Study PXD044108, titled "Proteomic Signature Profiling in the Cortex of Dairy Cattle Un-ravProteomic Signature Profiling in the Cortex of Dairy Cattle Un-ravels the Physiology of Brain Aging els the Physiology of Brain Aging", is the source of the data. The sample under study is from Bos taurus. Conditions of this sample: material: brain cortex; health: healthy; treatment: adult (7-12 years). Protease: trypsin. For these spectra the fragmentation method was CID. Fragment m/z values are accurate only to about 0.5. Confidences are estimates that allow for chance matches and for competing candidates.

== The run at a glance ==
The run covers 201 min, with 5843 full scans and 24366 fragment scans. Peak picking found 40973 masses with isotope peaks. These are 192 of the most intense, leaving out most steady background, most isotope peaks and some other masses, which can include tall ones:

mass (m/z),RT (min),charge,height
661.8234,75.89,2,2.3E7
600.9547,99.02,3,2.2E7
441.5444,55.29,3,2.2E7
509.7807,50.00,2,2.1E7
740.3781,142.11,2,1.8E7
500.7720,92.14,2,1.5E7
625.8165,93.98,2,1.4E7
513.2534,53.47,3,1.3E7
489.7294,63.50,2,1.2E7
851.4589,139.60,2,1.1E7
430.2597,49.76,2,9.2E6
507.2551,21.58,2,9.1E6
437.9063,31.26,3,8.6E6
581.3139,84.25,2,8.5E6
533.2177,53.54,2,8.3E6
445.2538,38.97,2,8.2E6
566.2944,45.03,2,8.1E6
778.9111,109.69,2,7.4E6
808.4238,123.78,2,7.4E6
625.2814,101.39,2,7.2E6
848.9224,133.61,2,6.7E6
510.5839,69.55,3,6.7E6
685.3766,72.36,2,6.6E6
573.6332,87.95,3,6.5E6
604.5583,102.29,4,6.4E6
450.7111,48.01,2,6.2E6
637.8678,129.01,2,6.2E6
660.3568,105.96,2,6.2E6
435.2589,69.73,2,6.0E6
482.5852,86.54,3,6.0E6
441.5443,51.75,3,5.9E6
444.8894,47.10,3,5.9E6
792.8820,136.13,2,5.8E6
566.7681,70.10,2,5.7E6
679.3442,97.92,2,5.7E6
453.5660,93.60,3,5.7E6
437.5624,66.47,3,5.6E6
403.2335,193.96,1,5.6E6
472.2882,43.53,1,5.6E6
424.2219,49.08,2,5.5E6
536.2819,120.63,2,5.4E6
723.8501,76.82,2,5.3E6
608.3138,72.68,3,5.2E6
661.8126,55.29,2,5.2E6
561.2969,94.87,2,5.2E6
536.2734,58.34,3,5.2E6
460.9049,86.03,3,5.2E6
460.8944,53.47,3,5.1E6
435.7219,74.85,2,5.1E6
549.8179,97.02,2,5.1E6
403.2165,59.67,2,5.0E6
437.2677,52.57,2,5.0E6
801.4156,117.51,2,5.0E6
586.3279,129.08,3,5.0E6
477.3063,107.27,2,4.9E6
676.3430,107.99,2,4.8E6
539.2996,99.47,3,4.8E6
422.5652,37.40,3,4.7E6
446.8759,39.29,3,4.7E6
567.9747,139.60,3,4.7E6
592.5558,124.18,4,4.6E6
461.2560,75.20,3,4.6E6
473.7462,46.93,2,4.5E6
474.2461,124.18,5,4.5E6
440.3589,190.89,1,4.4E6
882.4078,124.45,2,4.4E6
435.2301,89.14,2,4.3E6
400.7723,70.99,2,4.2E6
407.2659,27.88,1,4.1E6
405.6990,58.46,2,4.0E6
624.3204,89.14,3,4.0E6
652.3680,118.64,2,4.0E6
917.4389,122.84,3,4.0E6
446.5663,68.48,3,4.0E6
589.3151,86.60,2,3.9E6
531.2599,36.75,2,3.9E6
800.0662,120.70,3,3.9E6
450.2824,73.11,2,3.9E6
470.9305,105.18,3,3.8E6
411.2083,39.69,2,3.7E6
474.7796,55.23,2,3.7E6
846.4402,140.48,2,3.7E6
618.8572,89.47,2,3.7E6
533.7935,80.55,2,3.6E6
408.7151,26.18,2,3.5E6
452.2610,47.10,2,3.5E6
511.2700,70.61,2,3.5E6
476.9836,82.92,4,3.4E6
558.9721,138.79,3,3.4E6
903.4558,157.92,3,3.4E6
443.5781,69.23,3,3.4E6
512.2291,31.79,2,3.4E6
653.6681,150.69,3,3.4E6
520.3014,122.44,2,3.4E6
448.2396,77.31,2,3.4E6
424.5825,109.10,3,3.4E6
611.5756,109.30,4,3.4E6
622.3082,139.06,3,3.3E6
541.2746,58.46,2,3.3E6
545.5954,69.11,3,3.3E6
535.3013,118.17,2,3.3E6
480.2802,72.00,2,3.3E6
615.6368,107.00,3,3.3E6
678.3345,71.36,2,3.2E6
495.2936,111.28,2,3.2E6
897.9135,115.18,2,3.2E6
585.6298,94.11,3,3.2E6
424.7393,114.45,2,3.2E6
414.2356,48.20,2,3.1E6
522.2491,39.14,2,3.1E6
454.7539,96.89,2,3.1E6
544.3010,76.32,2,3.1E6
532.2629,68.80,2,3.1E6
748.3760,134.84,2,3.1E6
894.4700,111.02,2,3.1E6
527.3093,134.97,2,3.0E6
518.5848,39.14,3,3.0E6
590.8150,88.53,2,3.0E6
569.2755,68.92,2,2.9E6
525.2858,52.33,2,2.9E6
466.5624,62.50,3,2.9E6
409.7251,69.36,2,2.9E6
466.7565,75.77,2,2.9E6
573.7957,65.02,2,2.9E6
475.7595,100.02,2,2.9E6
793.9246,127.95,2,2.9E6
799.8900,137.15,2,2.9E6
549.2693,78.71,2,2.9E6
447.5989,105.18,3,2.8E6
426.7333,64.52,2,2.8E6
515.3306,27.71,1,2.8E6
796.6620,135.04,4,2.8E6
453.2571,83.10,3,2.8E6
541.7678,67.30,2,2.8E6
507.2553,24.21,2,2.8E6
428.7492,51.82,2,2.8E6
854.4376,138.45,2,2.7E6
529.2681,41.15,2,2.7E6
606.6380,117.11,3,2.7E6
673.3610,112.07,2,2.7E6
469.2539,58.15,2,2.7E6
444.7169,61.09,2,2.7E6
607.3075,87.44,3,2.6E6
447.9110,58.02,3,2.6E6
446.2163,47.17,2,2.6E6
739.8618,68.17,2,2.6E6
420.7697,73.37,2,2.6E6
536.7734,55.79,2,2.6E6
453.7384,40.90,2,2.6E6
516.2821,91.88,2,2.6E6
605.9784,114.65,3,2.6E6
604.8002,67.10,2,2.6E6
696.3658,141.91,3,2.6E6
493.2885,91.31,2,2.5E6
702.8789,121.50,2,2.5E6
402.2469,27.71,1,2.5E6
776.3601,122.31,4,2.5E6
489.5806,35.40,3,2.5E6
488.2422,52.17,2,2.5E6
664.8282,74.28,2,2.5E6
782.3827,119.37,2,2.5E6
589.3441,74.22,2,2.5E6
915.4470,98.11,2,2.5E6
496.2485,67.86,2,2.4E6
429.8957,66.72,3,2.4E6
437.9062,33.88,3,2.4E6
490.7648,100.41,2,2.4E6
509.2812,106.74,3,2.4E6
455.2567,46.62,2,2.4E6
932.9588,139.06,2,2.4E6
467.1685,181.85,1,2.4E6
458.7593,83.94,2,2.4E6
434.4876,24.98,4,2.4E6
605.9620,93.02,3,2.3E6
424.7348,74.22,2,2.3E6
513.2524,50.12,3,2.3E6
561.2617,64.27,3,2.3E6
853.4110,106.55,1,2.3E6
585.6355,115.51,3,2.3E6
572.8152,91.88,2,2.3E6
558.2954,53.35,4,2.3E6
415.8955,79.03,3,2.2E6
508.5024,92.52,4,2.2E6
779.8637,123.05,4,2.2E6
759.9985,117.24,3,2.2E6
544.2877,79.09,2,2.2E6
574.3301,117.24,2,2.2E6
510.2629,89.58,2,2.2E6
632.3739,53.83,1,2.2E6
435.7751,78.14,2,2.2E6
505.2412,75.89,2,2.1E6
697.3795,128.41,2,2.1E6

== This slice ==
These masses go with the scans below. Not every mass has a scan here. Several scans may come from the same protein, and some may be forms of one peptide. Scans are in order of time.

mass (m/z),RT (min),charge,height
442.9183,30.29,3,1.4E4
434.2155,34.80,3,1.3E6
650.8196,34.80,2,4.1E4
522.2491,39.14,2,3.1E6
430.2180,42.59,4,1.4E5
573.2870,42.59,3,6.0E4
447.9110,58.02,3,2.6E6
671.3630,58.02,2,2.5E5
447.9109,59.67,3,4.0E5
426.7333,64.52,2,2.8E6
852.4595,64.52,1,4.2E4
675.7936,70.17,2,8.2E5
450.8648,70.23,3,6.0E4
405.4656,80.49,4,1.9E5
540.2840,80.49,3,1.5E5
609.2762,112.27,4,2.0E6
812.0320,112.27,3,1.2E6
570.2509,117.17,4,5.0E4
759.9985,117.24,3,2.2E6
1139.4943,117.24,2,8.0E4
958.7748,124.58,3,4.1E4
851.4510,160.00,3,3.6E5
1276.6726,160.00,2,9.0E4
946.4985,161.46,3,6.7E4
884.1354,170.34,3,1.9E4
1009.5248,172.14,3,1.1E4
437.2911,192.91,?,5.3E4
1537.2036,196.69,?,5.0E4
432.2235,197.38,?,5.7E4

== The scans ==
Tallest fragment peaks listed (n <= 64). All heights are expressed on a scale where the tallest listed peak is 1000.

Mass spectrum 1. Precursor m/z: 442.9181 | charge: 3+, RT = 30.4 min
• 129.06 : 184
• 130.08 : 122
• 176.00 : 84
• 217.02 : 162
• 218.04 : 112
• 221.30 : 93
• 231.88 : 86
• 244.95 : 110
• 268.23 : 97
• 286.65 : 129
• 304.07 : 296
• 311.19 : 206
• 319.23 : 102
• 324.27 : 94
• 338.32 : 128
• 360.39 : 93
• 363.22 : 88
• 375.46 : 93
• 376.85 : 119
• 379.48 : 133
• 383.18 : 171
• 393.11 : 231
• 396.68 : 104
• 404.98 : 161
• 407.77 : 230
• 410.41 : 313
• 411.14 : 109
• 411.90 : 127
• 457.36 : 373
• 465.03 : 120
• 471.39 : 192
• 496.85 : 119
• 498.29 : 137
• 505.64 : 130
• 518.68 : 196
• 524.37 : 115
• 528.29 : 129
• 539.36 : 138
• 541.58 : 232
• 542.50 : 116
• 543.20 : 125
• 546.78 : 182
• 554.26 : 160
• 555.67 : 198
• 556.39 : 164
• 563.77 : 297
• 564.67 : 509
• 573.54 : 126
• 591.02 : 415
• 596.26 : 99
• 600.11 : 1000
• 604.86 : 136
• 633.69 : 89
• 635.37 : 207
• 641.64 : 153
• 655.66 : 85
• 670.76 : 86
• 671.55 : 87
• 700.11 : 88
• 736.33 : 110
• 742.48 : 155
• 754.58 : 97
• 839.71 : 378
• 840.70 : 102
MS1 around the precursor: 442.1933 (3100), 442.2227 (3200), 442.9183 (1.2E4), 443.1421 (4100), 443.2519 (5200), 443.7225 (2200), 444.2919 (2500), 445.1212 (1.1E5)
Interpreted peaks: 457.36 = y5 | 671.55 = y7 +VD | 742.48 = y8 +A | 839.71 = y9 +P | 556.39 = y12++ +SGK | 600.11 = y13++ +S | 244.95 = b5++ | 591.02 = b13++ | 360.39 = y4 or b4 | 840.70 = y9 isotope
Sequences that fit:
* KSSGKPAVDPAAAK: 0.99
Protein: Anamorsin (CIAPIN1, Q5EAC7)

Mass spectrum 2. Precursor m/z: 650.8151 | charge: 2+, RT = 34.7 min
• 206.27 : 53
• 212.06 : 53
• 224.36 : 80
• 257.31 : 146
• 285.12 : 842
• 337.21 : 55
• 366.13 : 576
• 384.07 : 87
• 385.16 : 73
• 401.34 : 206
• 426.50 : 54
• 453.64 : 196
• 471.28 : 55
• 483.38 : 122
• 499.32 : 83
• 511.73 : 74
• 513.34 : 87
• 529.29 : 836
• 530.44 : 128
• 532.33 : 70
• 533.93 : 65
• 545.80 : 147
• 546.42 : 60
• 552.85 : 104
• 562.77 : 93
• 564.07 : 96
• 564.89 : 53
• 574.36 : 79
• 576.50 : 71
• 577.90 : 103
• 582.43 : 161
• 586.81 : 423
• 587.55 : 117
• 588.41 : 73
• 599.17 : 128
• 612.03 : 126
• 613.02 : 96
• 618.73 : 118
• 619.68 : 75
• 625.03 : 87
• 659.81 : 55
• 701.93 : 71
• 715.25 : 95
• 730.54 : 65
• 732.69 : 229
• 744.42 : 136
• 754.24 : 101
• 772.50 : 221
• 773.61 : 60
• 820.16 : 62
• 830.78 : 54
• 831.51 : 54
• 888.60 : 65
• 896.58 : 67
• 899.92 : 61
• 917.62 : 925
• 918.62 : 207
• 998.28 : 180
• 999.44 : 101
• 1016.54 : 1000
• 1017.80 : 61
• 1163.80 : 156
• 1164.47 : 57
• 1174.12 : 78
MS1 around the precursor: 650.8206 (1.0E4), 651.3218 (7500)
Interpreted peaks: 529.29 = y4 | 917.62 = y8 | 1016.54 = y9 +V | 1163.80 = y10 +F | 582.43 = y10++ | 285.12 = b2 +HF | 384.07 = b3 +V | 471.28 = b4 +S | 772.50 = b7 +GDE | 513.34 = b9++ +PR | 577.90 = b10++ +E | 366.13 = b3-H2O | 257.31 = a2 | 744.42 = a7 | 530.44 = y4 isotope | 918.62 = y8 isotope
Sequences that fit:
* HFVSGDEPREK: 0.90
Protein: 2',3'-cyclic-nucleotide 3'-phosphodiesterase (CNP, P06623)

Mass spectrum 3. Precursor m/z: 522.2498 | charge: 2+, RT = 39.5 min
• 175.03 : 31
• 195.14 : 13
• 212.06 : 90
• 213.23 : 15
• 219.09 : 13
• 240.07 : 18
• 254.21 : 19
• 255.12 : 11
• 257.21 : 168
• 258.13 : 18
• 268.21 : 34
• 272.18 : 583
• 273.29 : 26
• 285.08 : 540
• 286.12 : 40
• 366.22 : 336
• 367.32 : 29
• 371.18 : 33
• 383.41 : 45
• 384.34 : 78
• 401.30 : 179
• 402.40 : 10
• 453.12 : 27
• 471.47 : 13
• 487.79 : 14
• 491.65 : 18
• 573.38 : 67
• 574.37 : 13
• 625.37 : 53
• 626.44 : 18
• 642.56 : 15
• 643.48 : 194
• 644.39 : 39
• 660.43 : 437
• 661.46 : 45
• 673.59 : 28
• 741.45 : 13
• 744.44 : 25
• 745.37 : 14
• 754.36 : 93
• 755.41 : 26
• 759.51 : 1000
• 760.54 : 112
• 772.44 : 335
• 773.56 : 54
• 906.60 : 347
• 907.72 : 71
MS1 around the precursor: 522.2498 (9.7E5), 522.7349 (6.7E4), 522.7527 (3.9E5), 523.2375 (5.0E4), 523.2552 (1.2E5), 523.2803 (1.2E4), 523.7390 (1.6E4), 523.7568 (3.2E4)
Against scan 2, this peptide measures about 257.13 Da lighter. The peaks in common include that scan's b2 and b7. Moved by the same mass: that scan's y4 to 272.18 (y2 here), y8 to 660.43 (y6 here), y9 to 759.51 (y7 here), y10 to 906.60 (y8 here).
Interpreted peaks: 272.18 = y2 +PR | 401.30 = y3 +E | 573.38 = y5 +GD | 660.43 = y6 +S | 759.51 = y7 +V | 906.60 = y8 +F | 285.08 = b2 +HF | 643.48 = b6 | 772.44 = b7 +E | 383.41 = y3-H2O | 268.21 = b2-NH3 | 366.22 = b3-H2O | 625.37 = b6-H2O | 754.36 = b7-H2O | 257.21 = a2 | 744.44 = a7 | 402.40 = y3 isotope | 574.37 = y5 isotope | 626.44 = b6-H2O isotope | 644.39 = b6 isotope | 661.46 = y6 isotope | 760.54 = y7 isotope | 773.56 = b7 isotope | 907.72 = y8 isotope
Sequences that fit:
* HFVSGDEPR: 0.99
Protein: 2',3'-cyclic-nucleotide 3'-phosphodiesterase (CNP, P06623)

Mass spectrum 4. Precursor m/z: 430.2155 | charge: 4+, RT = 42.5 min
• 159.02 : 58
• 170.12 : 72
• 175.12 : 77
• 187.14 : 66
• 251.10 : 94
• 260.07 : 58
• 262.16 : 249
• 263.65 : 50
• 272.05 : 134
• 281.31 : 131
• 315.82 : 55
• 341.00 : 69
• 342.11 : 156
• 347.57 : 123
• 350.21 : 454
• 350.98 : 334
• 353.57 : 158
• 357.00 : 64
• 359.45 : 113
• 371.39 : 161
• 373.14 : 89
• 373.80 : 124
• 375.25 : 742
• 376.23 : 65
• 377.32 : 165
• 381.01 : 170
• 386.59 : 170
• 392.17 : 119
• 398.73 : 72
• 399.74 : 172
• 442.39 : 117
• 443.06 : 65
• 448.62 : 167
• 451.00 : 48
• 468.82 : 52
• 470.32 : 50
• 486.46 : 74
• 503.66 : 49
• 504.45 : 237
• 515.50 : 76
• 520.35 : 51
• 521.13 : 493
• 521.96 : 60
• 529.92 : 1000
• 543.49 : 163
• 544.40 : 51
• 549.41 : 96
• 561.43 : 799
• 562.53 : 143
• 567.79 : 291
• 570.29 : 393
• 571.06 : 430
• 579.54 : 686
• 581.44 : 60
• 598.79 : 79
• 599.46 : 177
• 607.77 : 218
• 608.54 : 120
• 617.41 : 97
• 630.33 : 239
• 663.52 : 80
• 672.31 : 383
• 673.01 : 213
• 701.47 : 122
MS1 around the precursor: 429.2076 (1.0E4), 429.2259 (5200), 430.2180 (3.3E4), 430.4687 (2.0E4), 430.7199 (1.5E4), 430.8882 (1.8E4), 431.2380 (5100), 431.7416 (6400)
Interpreted peaks: 175.12 = y1 +R | 262.16 = y2 +S | 375.25 = y3 +L | 504.45 = y4 +E | 561.43 = y5 +G | 281.31 = y5++ | 529.92 = b10++ | 579.54 = b11++ +V | 607.77 = b12++ +G | 672.31 = b13++ +E | 543.49 = y5-H2O | 663.52 = b13-H2O++ | 570.29 = b6-NH3 or b11-H2O++ | 376.23 = y3 isotope | 562.53 = y5 isotope
Sequences that fit:
* QEKGGSRGEEVGELSR: 0.90
Protein: 2',3'-cyclic-nucleotide 3'-phosphodiesterase (CNP, P06623)

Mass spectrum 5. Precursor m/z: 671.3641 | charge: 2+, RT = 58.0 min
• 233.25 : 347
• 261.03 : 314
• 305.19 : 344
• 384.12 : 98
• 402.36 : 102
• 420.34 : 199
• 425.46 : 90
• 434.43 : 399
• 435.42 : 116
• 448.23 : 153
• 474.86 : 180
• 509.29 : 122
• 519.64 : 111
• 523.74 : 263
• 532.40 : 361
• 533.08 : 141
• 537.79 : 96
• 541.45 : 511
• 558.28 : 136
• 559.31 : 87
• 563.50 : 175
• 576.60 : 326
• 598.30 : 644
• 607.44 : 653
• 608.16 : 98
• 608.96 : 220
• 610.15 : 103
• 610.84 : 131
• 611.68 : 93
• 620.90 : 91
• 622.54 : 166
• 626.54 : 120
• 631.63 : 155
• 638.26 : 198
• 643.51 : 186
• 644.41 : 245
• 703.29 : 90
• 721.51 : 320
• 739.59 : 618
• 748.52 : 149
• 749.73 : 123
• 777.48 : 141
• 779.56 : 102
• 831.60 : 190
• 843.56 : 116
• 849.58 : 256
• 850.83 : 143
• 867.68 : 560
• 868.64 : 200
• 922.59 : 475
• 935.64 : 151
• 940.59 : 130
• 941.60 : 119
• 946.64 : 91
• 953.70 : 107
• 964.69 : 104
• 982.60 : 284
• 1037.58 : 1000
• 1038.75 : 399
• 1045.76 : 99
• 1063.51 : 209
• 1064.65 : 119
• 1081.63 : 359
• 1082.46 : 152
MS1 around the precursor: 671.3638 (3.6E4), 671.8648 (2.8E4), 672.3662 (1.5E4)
Interpreted peaks: 305.19 = y3 +GTK | 420.34 = y4 +D | 576.60 = y5 +R | 739.59 = y6 +Y | 867.68 = y7 +K | 434.43 = y7++ | 982.60 = y8 +D | 1081.63 = y9 +V | 541.45 = y9++ | 261.03 = b2 +FI | 922.59 = b7 | 1037.58 = b8 +D | 402.36 = y4-H2O | 849.58 = y7-H2O | 748.52 = b6-H2O | 233.25 = a2 | 598.30 = y10++ or b10++ | 868.64 = y7 isotope | 1038.75 = b8 isotope | 1082.46 = y9 isotope
Sequences that fit:
* FIVDKYRDGTK: 0.99
Protein: 2',3'-cyclic-nucleotide 3'-phosphodiesterase (CNP, P06623)

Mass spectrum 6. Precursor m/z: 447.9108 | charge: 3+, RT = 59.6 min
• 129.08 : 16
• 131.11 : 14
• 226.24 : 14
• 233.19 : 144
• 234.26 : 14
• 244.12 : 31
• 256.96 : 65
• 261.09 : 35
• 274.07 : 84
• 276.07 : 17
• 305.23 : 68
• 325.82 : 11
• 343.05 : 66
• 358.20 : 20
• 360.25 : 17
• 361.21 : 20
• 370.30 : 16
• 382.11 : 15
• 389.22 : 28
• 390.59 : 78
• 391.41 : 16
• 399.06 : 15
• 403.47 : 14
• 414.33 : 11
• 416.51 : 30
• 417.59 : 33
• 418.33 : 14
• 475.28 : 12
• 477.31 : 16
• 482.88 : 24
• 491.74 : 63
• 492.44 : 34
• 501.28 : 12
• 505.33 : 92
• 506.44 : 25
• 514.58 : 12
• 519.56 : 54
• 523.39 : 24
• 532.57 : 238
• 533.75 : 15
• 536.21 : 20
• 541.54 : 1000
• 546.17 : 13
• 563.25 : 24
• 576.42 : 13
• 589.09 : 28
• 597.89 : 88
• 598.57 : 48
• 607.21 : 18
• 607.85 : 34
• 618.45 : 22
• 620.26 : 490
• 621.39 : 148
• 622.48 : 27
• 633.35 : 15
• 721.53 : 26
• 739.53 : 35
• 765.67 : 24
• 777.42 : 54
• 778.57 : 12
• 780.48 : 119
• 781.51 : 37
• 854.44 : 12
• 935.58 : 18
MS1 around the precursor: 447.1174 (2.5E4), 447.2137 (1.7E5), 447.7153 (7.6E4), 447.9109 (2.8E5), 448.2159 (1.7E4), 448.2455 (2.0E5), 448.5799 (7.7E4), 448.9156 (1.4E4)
Same neutral mass as scan 5, in a different charge state, but 2 min later. The peaks in common include scan 5's b2, y3, y6 and y9++.
Interpreted peaks: 305.23 = y3 +GTK | 739.53 = y6 +YRD | 491.74 = y8++ +DK | 541.54 = y9++ +V | 597.89 = y10++ +I | 261.09 = b2 +FI | 519.56 = b8++ | 482.88 = y8-H2O++ | 532.57 = y9-H2O++ | 233.19 = a2
Sequences that fit:
* FIVDKYRDGTK: 0.99
Protein: 2',3'-cyclic-nucleotide 3'-phosphodiesterase (CNP, P06623)

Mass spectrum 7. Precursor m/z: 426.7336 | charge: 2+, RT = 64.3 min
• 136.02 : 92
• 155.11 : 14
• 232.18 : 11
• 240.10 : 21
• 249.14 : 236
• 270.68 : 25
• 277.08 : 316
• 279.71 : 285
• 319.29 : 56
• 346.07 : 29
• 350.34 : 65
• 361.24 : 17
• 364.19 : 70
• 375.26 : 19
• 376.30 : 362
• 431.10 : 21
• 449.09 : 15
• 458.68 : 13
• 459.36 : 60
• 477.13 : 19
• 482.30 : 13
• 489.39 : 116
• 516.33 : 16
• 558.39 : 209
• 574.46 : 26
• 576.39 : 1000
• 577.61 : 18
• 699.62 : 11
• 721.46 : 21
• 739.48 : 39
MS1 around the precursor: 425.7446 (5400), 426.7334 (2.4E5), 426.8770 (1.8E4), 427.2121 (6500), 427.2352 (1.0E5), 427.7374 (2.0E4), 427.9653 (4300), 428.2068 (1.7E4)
Interpreted peaks: 232.18 = y2 +GR | 319.29 = y3 +S | 376.30 = y4 +G | 489.39 = y5 +L | 576.39 = y6 +S | 739.48 = y7 +Y | 277.08 = b2 +LY | 364.19 = b3 +S | 558.39 = y6-H2O | 279.71 = y6-H2O++ | 721.46 = y7-H2O | 459.36 = b4-H2O | 516.33 = b5-H2O | 249.14 = a2 | 136.02 = imm Y
Sequences that fit:
* LYSLGSGR: 0.99
Protein: 2',3'-cyclic-nucleotide 3'-phosphodiesterase (CNP, P06623)

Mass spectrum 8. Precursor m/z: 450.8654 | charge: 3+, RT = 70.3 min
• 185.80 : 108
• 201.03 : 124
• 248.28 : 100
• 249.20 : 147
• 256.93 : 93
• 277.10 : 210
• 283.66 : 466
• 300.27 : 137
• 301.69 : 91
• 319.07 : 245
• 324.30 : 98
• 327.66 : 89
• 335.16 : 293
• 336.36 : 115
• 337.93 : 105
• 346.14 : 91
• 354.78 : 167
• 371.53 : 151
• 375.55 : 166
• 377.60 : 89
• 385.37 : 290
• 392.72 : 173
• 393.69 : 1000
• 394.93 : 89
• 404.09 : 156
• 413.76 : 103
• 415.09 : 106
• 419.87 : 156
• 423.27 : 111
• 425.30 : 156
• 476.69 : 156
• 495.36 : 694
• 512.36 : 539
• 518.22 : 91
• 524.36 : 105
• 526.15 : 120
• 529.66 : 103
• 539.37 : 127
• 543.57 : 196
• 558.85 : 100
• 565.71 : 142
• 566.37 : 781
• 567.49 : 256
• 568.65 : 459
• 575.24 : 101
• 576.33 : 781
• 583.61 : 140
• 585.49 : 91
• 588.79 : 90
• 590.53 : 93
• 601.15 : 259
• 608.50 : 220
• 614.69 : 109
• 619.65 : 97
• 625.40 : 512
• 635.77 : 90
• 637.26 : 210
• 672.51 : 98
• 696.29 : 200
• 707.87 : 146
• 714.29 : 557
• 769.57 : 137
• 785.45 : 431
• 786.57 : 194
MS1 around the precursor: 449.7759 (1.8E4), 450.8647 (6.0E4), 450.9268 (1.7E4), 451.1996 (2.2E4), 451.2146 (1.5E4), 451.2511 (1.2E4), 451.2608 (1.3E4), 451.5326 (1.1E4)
Interpreted peaks: 335.16 = y2 +C(+57.02)R | 495.36 = y3 +C(+57.02) | 566.37 = y4 +A | 283.66 = y4++ | 637.26 = y5 +A | 319.07 = y5++ | 601.15 = b5 | 714.29 = b6 +L | 785.45 = b7 +A | 393.69 = b7++ | 588.79 = b10++ +AC(+57.02)C(+57.02) | 567.49 = y4 isotope | 786.57 = b7 isotope
Sequences that fit:
* QLDEDLAAC(+57.02)C(+57.02)R: 0.99
Protein: 2',3'-cyclic-nucleotide 3'-phosphodiesterase (CNP, P06623)

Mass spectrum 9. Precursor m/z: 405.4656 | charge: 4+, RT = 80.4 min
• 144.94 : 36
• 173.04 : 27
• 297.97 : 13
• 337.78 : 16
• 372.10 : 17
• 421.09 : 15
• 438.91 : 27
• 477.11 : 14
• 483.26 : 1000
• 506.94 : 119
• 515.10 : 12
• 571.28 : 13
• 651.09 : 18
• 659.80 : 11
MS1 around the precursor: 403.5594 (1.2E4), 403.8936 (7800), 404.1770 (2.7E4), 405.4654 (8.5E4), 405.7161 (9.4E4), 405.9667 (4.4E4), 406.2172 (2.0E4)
Interpreted peaks: 438.91 = y7++ | 483.26 = y11+++ | 506.94 = y12+++ +A | 173.04 = b2 +TA | 144.94 = a2
Sequences that fit:
* TAWRLDC(+57.02)AQLKEK: 0.90
Protein: 2',3'-cyclic-nucleotide 3'-phosphodiesterase (CNP, P06623)

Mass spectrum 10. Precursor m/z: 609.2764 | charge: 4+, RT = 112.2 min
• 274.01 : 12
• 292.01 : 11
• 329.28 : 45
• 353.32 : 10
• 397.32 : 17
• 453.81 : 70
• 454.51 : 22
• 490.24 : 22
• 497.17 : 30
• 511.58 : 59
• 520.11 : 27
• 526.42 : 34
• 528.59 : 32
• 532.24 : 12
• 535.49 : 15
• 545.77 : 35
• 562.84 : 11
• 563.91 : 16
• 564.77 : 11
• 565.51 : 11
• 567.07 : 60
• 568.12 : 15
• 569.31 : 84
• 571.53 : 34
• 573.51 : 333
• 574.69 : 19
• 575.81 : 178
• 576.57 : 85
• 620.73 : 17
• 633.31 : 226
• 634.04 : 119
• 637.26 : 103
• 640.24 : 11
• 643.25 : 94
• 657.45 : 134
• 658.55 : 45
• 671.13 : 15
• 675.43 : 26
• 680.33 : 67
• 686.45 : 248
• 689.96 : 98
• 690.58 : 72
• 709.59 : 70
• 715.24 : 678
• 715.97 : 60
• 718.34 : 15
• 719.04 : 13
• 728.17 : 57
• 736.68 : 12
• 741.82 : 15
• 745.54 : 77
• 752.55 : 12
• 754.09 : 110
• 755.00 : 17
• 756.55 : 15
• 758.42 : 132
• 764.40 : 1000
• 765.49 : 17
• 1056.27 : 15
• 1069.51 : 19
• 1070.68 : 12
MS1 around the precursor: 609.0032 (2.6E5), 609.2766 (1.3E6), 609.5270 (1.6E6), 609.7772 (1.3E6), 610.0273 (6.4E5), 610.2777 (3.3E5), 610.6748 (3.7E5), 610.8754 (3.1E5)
Interpreted peaks: 453.81 = y7++ | 575.81 = y9++ +ED | 689.96 = y11++ +LD | 754.09 = y12++ +Q | 545.77 = y13+++ +K | 686.45 = y16+++ +EEY | 715.24 = y17+++ +S | 764.40 = y18+++ +F | 637.26 = b6 | 490.24 = b5-H2O | 633.31 = y10++ or y4-H2O | 643.25 = y15+++ or b11++
Sequences that fit:
* GSFSEEYKQLDEDLAAC(+57.02)C(+57.02)RR: 0.99
Protein: 2',3'-cyclic-nucleotide 3'-phosphodiesterase (CNP, P06623)

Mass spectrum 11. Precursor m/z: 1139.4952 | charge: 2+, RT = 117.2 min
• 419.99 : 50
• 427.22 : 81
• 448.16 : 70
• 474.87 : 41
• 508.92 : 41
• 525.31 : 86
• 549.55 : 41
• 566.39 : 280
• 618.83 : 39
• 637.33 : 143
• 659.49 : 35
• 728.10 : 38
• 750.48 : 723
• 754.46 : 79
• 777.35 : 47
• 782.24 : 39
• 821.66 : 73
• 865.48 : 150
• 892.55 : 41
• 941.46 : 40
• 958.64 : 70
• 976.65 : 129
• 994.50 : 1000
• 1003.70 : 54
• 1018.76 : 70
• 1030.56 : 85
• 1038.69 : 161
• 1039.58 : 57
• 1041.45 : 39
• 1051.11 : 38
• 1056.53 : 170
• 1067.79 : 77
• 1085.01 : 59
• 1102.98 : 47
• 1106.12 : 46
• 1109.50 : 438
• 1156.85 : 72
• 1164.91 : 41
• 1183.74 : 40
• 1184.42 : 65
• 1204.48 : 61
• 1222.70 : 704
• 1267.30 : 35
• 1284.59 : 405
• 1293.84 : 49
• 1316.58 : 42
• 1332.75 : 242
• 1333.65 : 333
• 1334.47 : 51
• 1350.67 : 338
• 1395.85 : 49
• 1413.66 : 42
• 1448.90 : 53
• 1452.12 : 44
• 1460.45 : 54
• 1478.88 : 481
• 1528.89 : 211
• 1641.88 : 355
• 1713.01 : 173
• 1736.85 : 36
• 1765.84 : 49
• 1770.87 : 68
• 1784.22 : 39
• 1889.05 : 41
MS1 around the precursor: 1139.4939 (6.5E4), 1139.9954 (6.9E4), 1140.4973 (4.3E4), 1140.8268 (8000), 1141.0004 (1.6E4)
Compared with scan 8, the neutral mass is about 927.40 Da heavier. The peaks in common include scan 8's y4. Shifted by that mass: scan 8's b5 to 1528.89 (b13 here), b7 to 1713.01 (b15 here).
Interpreted peaks: 566.39 = y4 | 750.48 = y6 +LA | 865.48 = y7 +D | 994.50 = y8 +E | 1109.50 = y9 +D | 1222.70 = y10 +L | 1350.67 = y11 +Q | 1478.88 = y12 +K | 1641.88 = y13 +Y | 1770.87 = y14 +E | 1067.79 = y17++ +FSE | 1056.53 = b9 | 1284.59 = b11 +LD | 1413.66 = b12 +E | 1528.89 = b13 +D | 1713.01 = b15 +LA | 892.55 = b16++ +A | 976.65 = y8-H2O | 1332.75 = y11-H2O | 1333.65 = y11-NH3 | 1038.69 = b9-H2O | 1395.85 = b12-H2O | 1765.84 = b16-H2O | 637.33 = y5 or b6 | 1334.47 = y11-NH3 isotope
Sequences that fit:
* GSFSEEYKQLDEDLAAC(+57.02)C(+57.02)R: 0.99
Protein: 2',3'-cyclic-nucleotide 3'-phosphodiesterase (CNP, P06623)

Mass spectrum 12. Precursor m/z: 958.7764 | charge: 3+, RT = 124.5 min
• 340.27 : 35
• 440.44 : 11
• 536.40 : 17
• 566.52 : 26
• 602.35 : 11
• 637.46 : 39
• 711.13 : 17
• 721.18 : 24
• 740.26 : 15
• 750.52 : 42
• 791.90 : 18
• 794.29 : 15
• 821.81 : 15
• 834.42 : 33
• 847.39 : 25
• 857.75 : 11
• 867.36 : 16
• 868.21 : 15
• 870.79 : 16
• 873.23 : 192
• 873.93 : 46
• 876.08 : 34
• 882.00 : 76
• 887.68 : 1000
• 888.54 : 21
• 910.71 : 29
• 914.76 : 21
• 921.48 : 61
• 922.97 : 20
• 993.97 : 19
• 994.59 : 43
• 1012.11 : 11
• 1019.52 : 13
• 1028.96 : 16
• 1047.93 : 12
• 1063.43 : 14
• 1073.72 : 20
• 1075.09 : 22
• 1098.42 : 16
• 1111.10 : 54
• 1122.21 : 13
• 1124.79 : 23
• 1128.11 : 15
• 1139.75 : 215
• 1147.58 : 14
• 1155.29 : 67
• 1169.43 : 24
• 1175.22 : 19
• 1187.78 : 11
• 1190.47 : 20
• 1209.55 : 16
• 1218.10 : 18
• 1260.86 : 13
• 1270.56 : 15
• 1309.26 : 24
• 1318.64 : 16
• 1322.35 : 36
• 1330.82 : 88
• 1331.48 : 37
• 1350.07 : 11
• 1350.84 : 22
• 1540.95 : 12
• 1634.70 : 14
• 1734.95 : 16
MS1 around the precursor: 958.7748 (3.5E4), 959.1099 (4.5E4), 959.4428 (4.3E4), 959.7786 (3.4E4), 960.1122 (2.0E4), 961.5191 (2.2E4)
Against scan 11, this peptide measures about 596.33 Da heavier. Shared peaks include that scan's y4, y6 and y8.
Interpreted peaks: 566.52 = y4 | 750.52 = y6 +LA | 994.59 = y8 +ED | 1139.75 = y19++ | 1330.82 = y23++ | 887.68 = y23+++ | 921.48 = y24+++ +T | 1155.29 = b21++ | 847.39 = y7-H2O
Sequences that fit:
* ITPGAR(+0.98)GSFSEEYKQLDEDLAAC(+57.02)C(+57.02)R: 0.95
Protein: 2',3'-cyclic-nucleotide 3'-phosphodiesterase (CNP, P06623)

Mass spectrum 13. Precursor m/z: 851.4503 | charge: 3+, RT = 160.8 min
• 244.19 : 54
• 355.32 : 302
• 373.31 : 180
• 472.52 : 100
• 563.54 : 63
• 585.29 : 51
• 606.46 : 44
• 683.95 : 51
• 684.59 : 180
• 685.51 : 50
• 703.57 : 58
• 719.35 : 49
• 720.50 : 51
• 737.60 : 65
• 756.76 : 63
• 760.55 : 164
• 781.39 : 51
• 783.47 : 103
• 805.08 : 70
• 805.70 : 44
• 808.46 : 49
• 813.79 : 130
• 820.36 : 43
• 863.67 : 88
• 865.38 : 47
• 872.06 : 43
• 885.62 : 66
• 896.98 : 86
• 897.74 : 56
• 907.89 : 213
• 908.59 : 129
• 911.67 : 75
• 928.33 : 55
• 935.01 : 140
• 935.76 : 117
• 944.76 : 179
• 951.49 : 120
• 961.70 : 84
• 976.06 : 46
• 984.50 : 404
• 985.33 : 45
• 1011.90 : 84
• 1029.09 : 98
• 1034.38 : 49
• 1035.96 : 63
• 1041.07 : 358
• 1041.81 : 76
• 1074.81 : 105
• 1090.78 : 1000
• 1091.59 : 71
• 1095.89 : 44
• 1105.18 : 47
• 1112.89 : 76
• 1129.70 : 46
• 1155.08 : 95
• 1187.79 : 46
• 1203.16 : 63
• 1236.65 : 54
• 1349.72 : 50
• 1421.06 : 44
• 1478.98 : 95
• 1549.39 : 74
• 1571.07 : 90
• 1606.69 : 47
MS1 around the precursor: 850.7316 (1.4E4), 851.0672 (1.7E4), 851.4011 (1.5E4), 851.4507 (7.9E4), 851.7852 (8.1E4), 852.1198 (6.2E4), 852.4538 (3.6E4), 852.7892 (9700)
Interpreted peaks: 244.19 = y2 +PK | 373.31 = y3 +E | 472.52 = y4 +V | 684.59 = y6 +VL | 783.47 = y7 +V | 911.67 = y8 +Q | 1074.81 = y9 +Y | 805.08 = y13++ | 896.98 = y15++ +LA | 961.70 = y16++ +E | 760.55 = b6 | 944.76 = b8 +LA | 1187.79 = b10 +DQ | 1478.98 = b12 +YQ | 885.62 = b14++ +YQ | 935.01 = b15++ +V | 984.50 = b16++ +V | 1041.07 = b17++ +L | 1090.78 = b18++ +V | 1155.08 = b19++ +E | 355.32 = y3-H2O | 685.51 = y6 isotope
Sequences that fit:
* LEQLFELADQYQYQVVLVEPK: 0.99
Protein: 2',3'-cyclic-nucleotide 3'-phosphodiesterase (CNP, P06623)

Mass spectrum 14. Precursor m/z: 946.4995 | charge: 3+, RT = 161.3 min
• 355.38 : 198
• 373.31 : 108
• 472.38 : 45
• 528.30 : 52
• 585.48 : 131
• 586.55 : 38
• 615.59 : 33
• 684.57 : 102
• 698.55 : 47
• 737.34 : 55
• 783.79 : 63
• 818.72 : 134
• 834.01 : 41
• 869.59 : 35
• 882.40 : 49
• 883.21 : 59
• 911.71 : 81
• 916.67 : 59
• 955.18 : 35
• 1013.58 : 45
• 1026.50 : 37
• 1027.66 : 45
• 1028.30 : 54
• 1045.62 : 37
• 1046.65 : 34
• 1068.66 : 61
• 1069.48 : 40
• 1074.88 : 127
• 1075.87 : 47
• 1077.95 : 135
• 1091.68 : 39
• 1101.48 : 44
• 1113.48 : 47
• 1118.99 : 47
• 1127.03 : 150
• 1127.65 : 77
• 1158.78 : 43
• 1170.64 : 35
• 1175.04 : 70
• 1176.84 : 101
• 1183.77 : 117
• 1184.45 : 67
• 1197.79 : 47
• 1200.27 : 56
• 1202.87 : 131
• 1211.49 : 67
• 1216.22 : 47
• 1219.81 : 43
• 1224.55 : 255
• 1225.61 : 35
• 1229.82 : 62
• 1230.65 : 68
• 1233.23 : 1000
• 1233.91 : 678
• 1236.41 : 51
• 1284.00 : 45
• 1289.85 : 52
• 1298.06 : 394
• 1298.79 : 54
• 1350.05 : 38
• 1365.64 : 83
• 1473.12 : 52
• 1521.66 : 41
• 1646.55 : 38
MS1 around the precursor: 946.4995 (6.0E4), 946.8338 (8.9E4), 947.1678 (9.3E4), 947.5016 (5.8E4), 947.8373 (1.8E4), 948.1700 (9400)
Relative to scan 13, the neutral mass is about 285.15 Da heavier. Shared peaks include that scan's y3, y4, y6, y8 and y9. Moved by the same mass, divided by the ion's charge: that scan's b6 to 1045.62 (b8 here), b8 to 1229.82 (b10 here), b14++ to 1028.30 (b16++ here), b15++ to 1077.95 (b17++ here), b16++ to 1127.03 (b18++ here).
Interpreted peaks: 373.31 = y3 +EPK | 472.38 = y4 +V | 585.48 = y5 +L | 684.57 = y6 +V | 911.71 = y8 +QV | 1074.88 = y9 +Y | 1202.87 = y10 +Q | 1091.68 = y18++ | 528.30 = b4 | 916.67 = b7 +QLF | 1045.62 = b8 +E | 1158.78 = b9 +L | 1229.82 = b10 +A | 615.59 = b10++ | 818.72 = b13++ +DQY | 1028.30 = b16++ +QYQ | 1077.95 = b17++ +V | 1127.03 = b18++ +V | 1183.77 = b19++ +L | 1233.23 = b20++ +V | 1298.06 = b21++ +E | 355.38 = y3-H2O | 1027.66 = b8-H2O | 955.18 = b15-H2O++ | 1068.66 = b17-H2O++ | 1224.55 = b20-H2O++ | 586.55 = y5 isotope | 1075.87 = y9 isotope
Sequences that fit:
* ERLEQLFELADQYQYQVVLVEPK: 0.99
Protein: 2',3'-cyclic-nucleotide 3'-phosphodiesterase (CNP, P06623)

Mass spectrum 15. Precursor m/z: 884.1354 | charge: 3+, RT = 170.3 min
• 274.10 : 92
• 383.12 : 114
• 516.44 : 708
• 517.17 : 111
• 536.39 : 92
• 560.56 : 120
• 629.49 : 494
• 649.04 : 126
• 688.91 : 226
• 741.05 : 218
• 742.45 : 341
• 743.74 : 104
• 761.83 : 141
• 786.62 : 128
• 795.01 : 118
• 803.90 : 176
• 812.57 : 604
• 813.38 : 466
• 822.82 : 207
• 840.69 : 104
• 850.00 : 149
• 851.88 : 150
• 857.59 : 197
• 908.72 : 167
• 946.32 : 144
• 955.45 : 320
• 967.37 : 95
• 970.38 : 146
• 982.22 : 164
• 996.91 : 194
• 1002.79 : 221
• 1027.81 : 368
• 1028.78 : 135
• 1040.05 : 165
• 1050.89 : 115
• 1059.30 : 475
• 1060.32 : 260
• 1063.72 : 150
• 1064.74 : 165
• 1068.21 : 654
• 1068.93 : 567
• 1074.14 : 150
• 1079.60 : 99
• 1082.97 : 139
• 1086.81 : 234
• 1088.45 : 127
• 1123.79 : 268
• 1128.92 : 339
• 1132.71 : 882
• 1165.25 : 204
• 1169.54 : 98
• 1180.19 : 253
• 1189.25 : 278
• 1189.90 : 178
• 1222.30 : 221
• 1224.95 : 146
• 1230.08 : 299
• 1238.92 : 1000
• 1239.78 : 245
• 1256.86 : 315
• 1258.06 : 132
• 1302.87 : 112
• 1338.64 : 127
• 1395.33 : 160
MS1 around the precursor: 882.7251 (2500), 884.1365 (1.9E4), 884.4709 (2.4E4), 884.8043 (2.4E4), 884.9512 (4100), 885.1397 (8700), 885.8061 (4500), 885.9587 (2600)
Interpreted peaks: 274.10 = y2 +VR | 516.44 = y4 +EI | 629.49 = y5 +L | 742.45 = y6 +L | 857.59 = y7 +D | 1027.81 = y9 +GI | 1128.92 = y10 +T | 1256.86 = y11 +Q | 1165.25 = y22++ | 536.39 = b5 | 812.57 = b16++ | 955.45 = b19++ +GID | 1068.21 = b21++ +LL | 1132.71 = b22++ +E | 1189.25 = b23++ +I | 1238.92 = b24++ +V | 688.91 = b14-H2O++ | 1002.79 = b20-H2O++ | 1059.30 = b21-H2O++ | 1123.79 = b22-H2O++ | 1180.19 = b23-H2O++ | 1028.78 = y9 isotope | 1258.06 = y11 isotope
Sequences that fit:
* AHITLGC(+57.02)AGDVEAVQTGIDLLEIVR: 0.99
Protein: 2',3'-cyclic-nucleotide 3'-phosphodiesterase (CNP, P06623)

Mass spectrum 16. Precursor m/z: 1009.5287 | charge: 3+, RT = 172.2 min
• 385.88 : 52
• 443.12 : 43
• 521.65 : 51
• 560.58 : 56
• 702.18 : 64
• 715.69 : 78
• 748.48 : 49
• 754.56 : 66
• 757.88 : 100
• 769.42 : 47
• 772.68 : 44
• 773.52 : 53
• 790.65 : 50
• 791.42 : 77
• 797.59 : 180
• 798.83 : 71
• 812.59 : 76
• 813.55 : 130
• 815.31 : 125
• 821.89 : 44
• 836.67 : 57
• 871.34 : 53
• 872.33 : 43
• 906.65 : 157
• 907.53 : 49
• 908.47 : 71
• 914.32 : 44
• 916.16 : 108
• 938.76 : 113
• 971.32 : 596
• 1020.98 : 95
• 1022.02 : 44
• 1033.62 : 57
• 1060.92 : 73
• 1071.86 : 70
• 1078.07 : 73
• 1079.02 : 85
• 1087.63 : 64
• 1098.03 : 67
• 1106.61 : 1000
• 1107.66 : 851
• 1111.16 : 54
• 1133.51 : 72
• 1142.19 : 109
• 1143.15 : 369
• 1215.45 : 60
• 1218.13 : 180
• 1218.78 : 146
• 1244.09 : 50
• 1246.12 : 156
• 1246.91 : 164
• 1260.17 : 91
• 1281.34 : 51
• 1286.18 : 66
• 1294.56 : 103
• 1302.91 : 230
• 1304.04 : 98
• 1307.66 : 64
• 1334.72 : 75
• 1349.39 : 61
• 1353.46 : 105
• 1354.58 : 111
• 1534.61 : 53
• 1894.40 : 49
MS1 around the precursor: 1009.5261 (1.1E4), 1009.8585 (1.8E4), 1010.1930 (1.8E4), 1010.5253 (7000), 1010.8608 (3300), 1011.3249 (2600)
Interpreted peaks: 871.34 = y15++ | 906.65 = y16++ +A | 971.32 = y17++ +E | 1020.98 = y18++ +V | 1078.07 = y19++ +D | 1106.61 = y20++ +G | 1142.19 = y21++ +A | 1246.12 = y23++ +GC(+47.98) | 1302.91 = y24++ +L | 1353.46 = y25++ +T | 815.31 = b8 | 1215.45 = b12 | 836.67 = b17++ | 754.56 = y6-H2O
Sequences that fit:
* AHITLGC(+47.98)AGDVEAVQTGIDLLEIVRQEK: 0.85
Protein: 2',3'-cyclic-nucleotide 3'-phosphodiesterase (CNP, P06623)

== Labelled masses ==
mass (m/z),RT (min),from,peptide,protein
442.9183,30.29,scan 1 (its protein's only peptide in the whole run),KSSGKPAVDPAAAK,CIAPIN1 (rests on one peptide)
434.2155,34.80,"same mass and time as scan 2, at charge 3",HFVSGDEPREK,CNP
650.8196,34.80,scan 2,HFVSGDEPREK,CNP
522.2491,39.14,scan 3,HFVSGDEPR,CNP
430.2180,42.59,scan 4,QEKGGSRGEEVGELSR,CNP
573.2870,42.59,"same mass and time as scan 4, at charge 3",QEKGGSRGEEVGELSR,CNP
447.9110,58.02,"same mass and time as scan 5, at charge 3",FIVDKYRDGTK,CNP
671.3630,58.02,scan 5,FIVDKYRDGTK,CNP
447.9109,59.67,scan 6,FIVDKYRDGTK,CNP
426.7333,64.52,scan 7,LYSLGSGR,CNP
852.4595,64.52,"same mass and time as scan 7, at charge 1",LYSLGSGR,CNP
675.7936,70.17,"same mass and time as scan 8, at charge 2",QLDEDLAAC(+57.02)C(+57.02)R,CNP
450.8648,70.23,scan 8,QLDEDLAAC(+57.02)C(+57.02)R,CNP
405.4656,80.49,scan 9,TAWRLDC(+57.02)AQLKEK,CNP
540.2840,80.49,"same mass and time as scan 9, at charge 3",TAWRLDC(+57.02)AQLKEK,CNP
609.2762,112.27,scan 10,GSFSEEYKQLDEDLAAC(+57.02)C(+57.02)RR,CNP
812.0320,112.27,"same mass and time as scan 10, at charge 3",GSFSEEYKQLDEDLAAC(+57.02)C(+57.02)RR,CNP
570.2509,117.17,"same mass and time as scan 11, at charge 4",GSFSEEYKQLDEDLAAC(+57.02)C(+57.02)R,CNP
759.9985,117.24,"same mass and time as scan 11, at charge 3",GSFSEEYKQLDEDLAAC(+57.02)C(+57.02)R,CNP
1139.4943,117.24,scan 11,GSFSEEYKQLDEDLAAC(+57.02)C(+57.02)R,CNP
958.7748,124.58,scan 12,ITPGAR(+0.98)GSFSEEYKQLDEDLAAC(+57.02)C(+57.02)R,CNP
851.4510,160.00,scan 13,LEQLFELADQYQYQVVLVEPK,CNP
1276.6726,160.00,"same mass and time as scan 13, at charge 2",LEQLFELADQYQYQVVLVEPK,CNP
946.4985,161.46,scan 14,ERLEQLFELADQYQYQVVLVEPK,CNP
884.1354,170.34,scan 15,AHITLGC(+57.02)AGDVEAVQTGIDLLEIVR,CNP
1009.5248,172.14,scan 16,AHITLGC(+47.98)AGDVEAVQTGIDLLEIVRQEK,CNP
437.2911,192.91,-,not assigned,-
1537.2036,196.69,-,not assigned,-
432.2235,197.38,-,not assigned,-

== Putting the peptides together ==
- Scans 2, 3, 4, 5, 6, 7, 8, 9, 10, 11, 12, 13, 14, 15 and 16: 14 peptides of 2',3'-cyclic-nucleotide 3'-phosphodiesterase (CNP, P06623). These scans cover residues 49-59, 68-93, 108-143, 204-214, 308-348 and 351-358 of its 400 residues.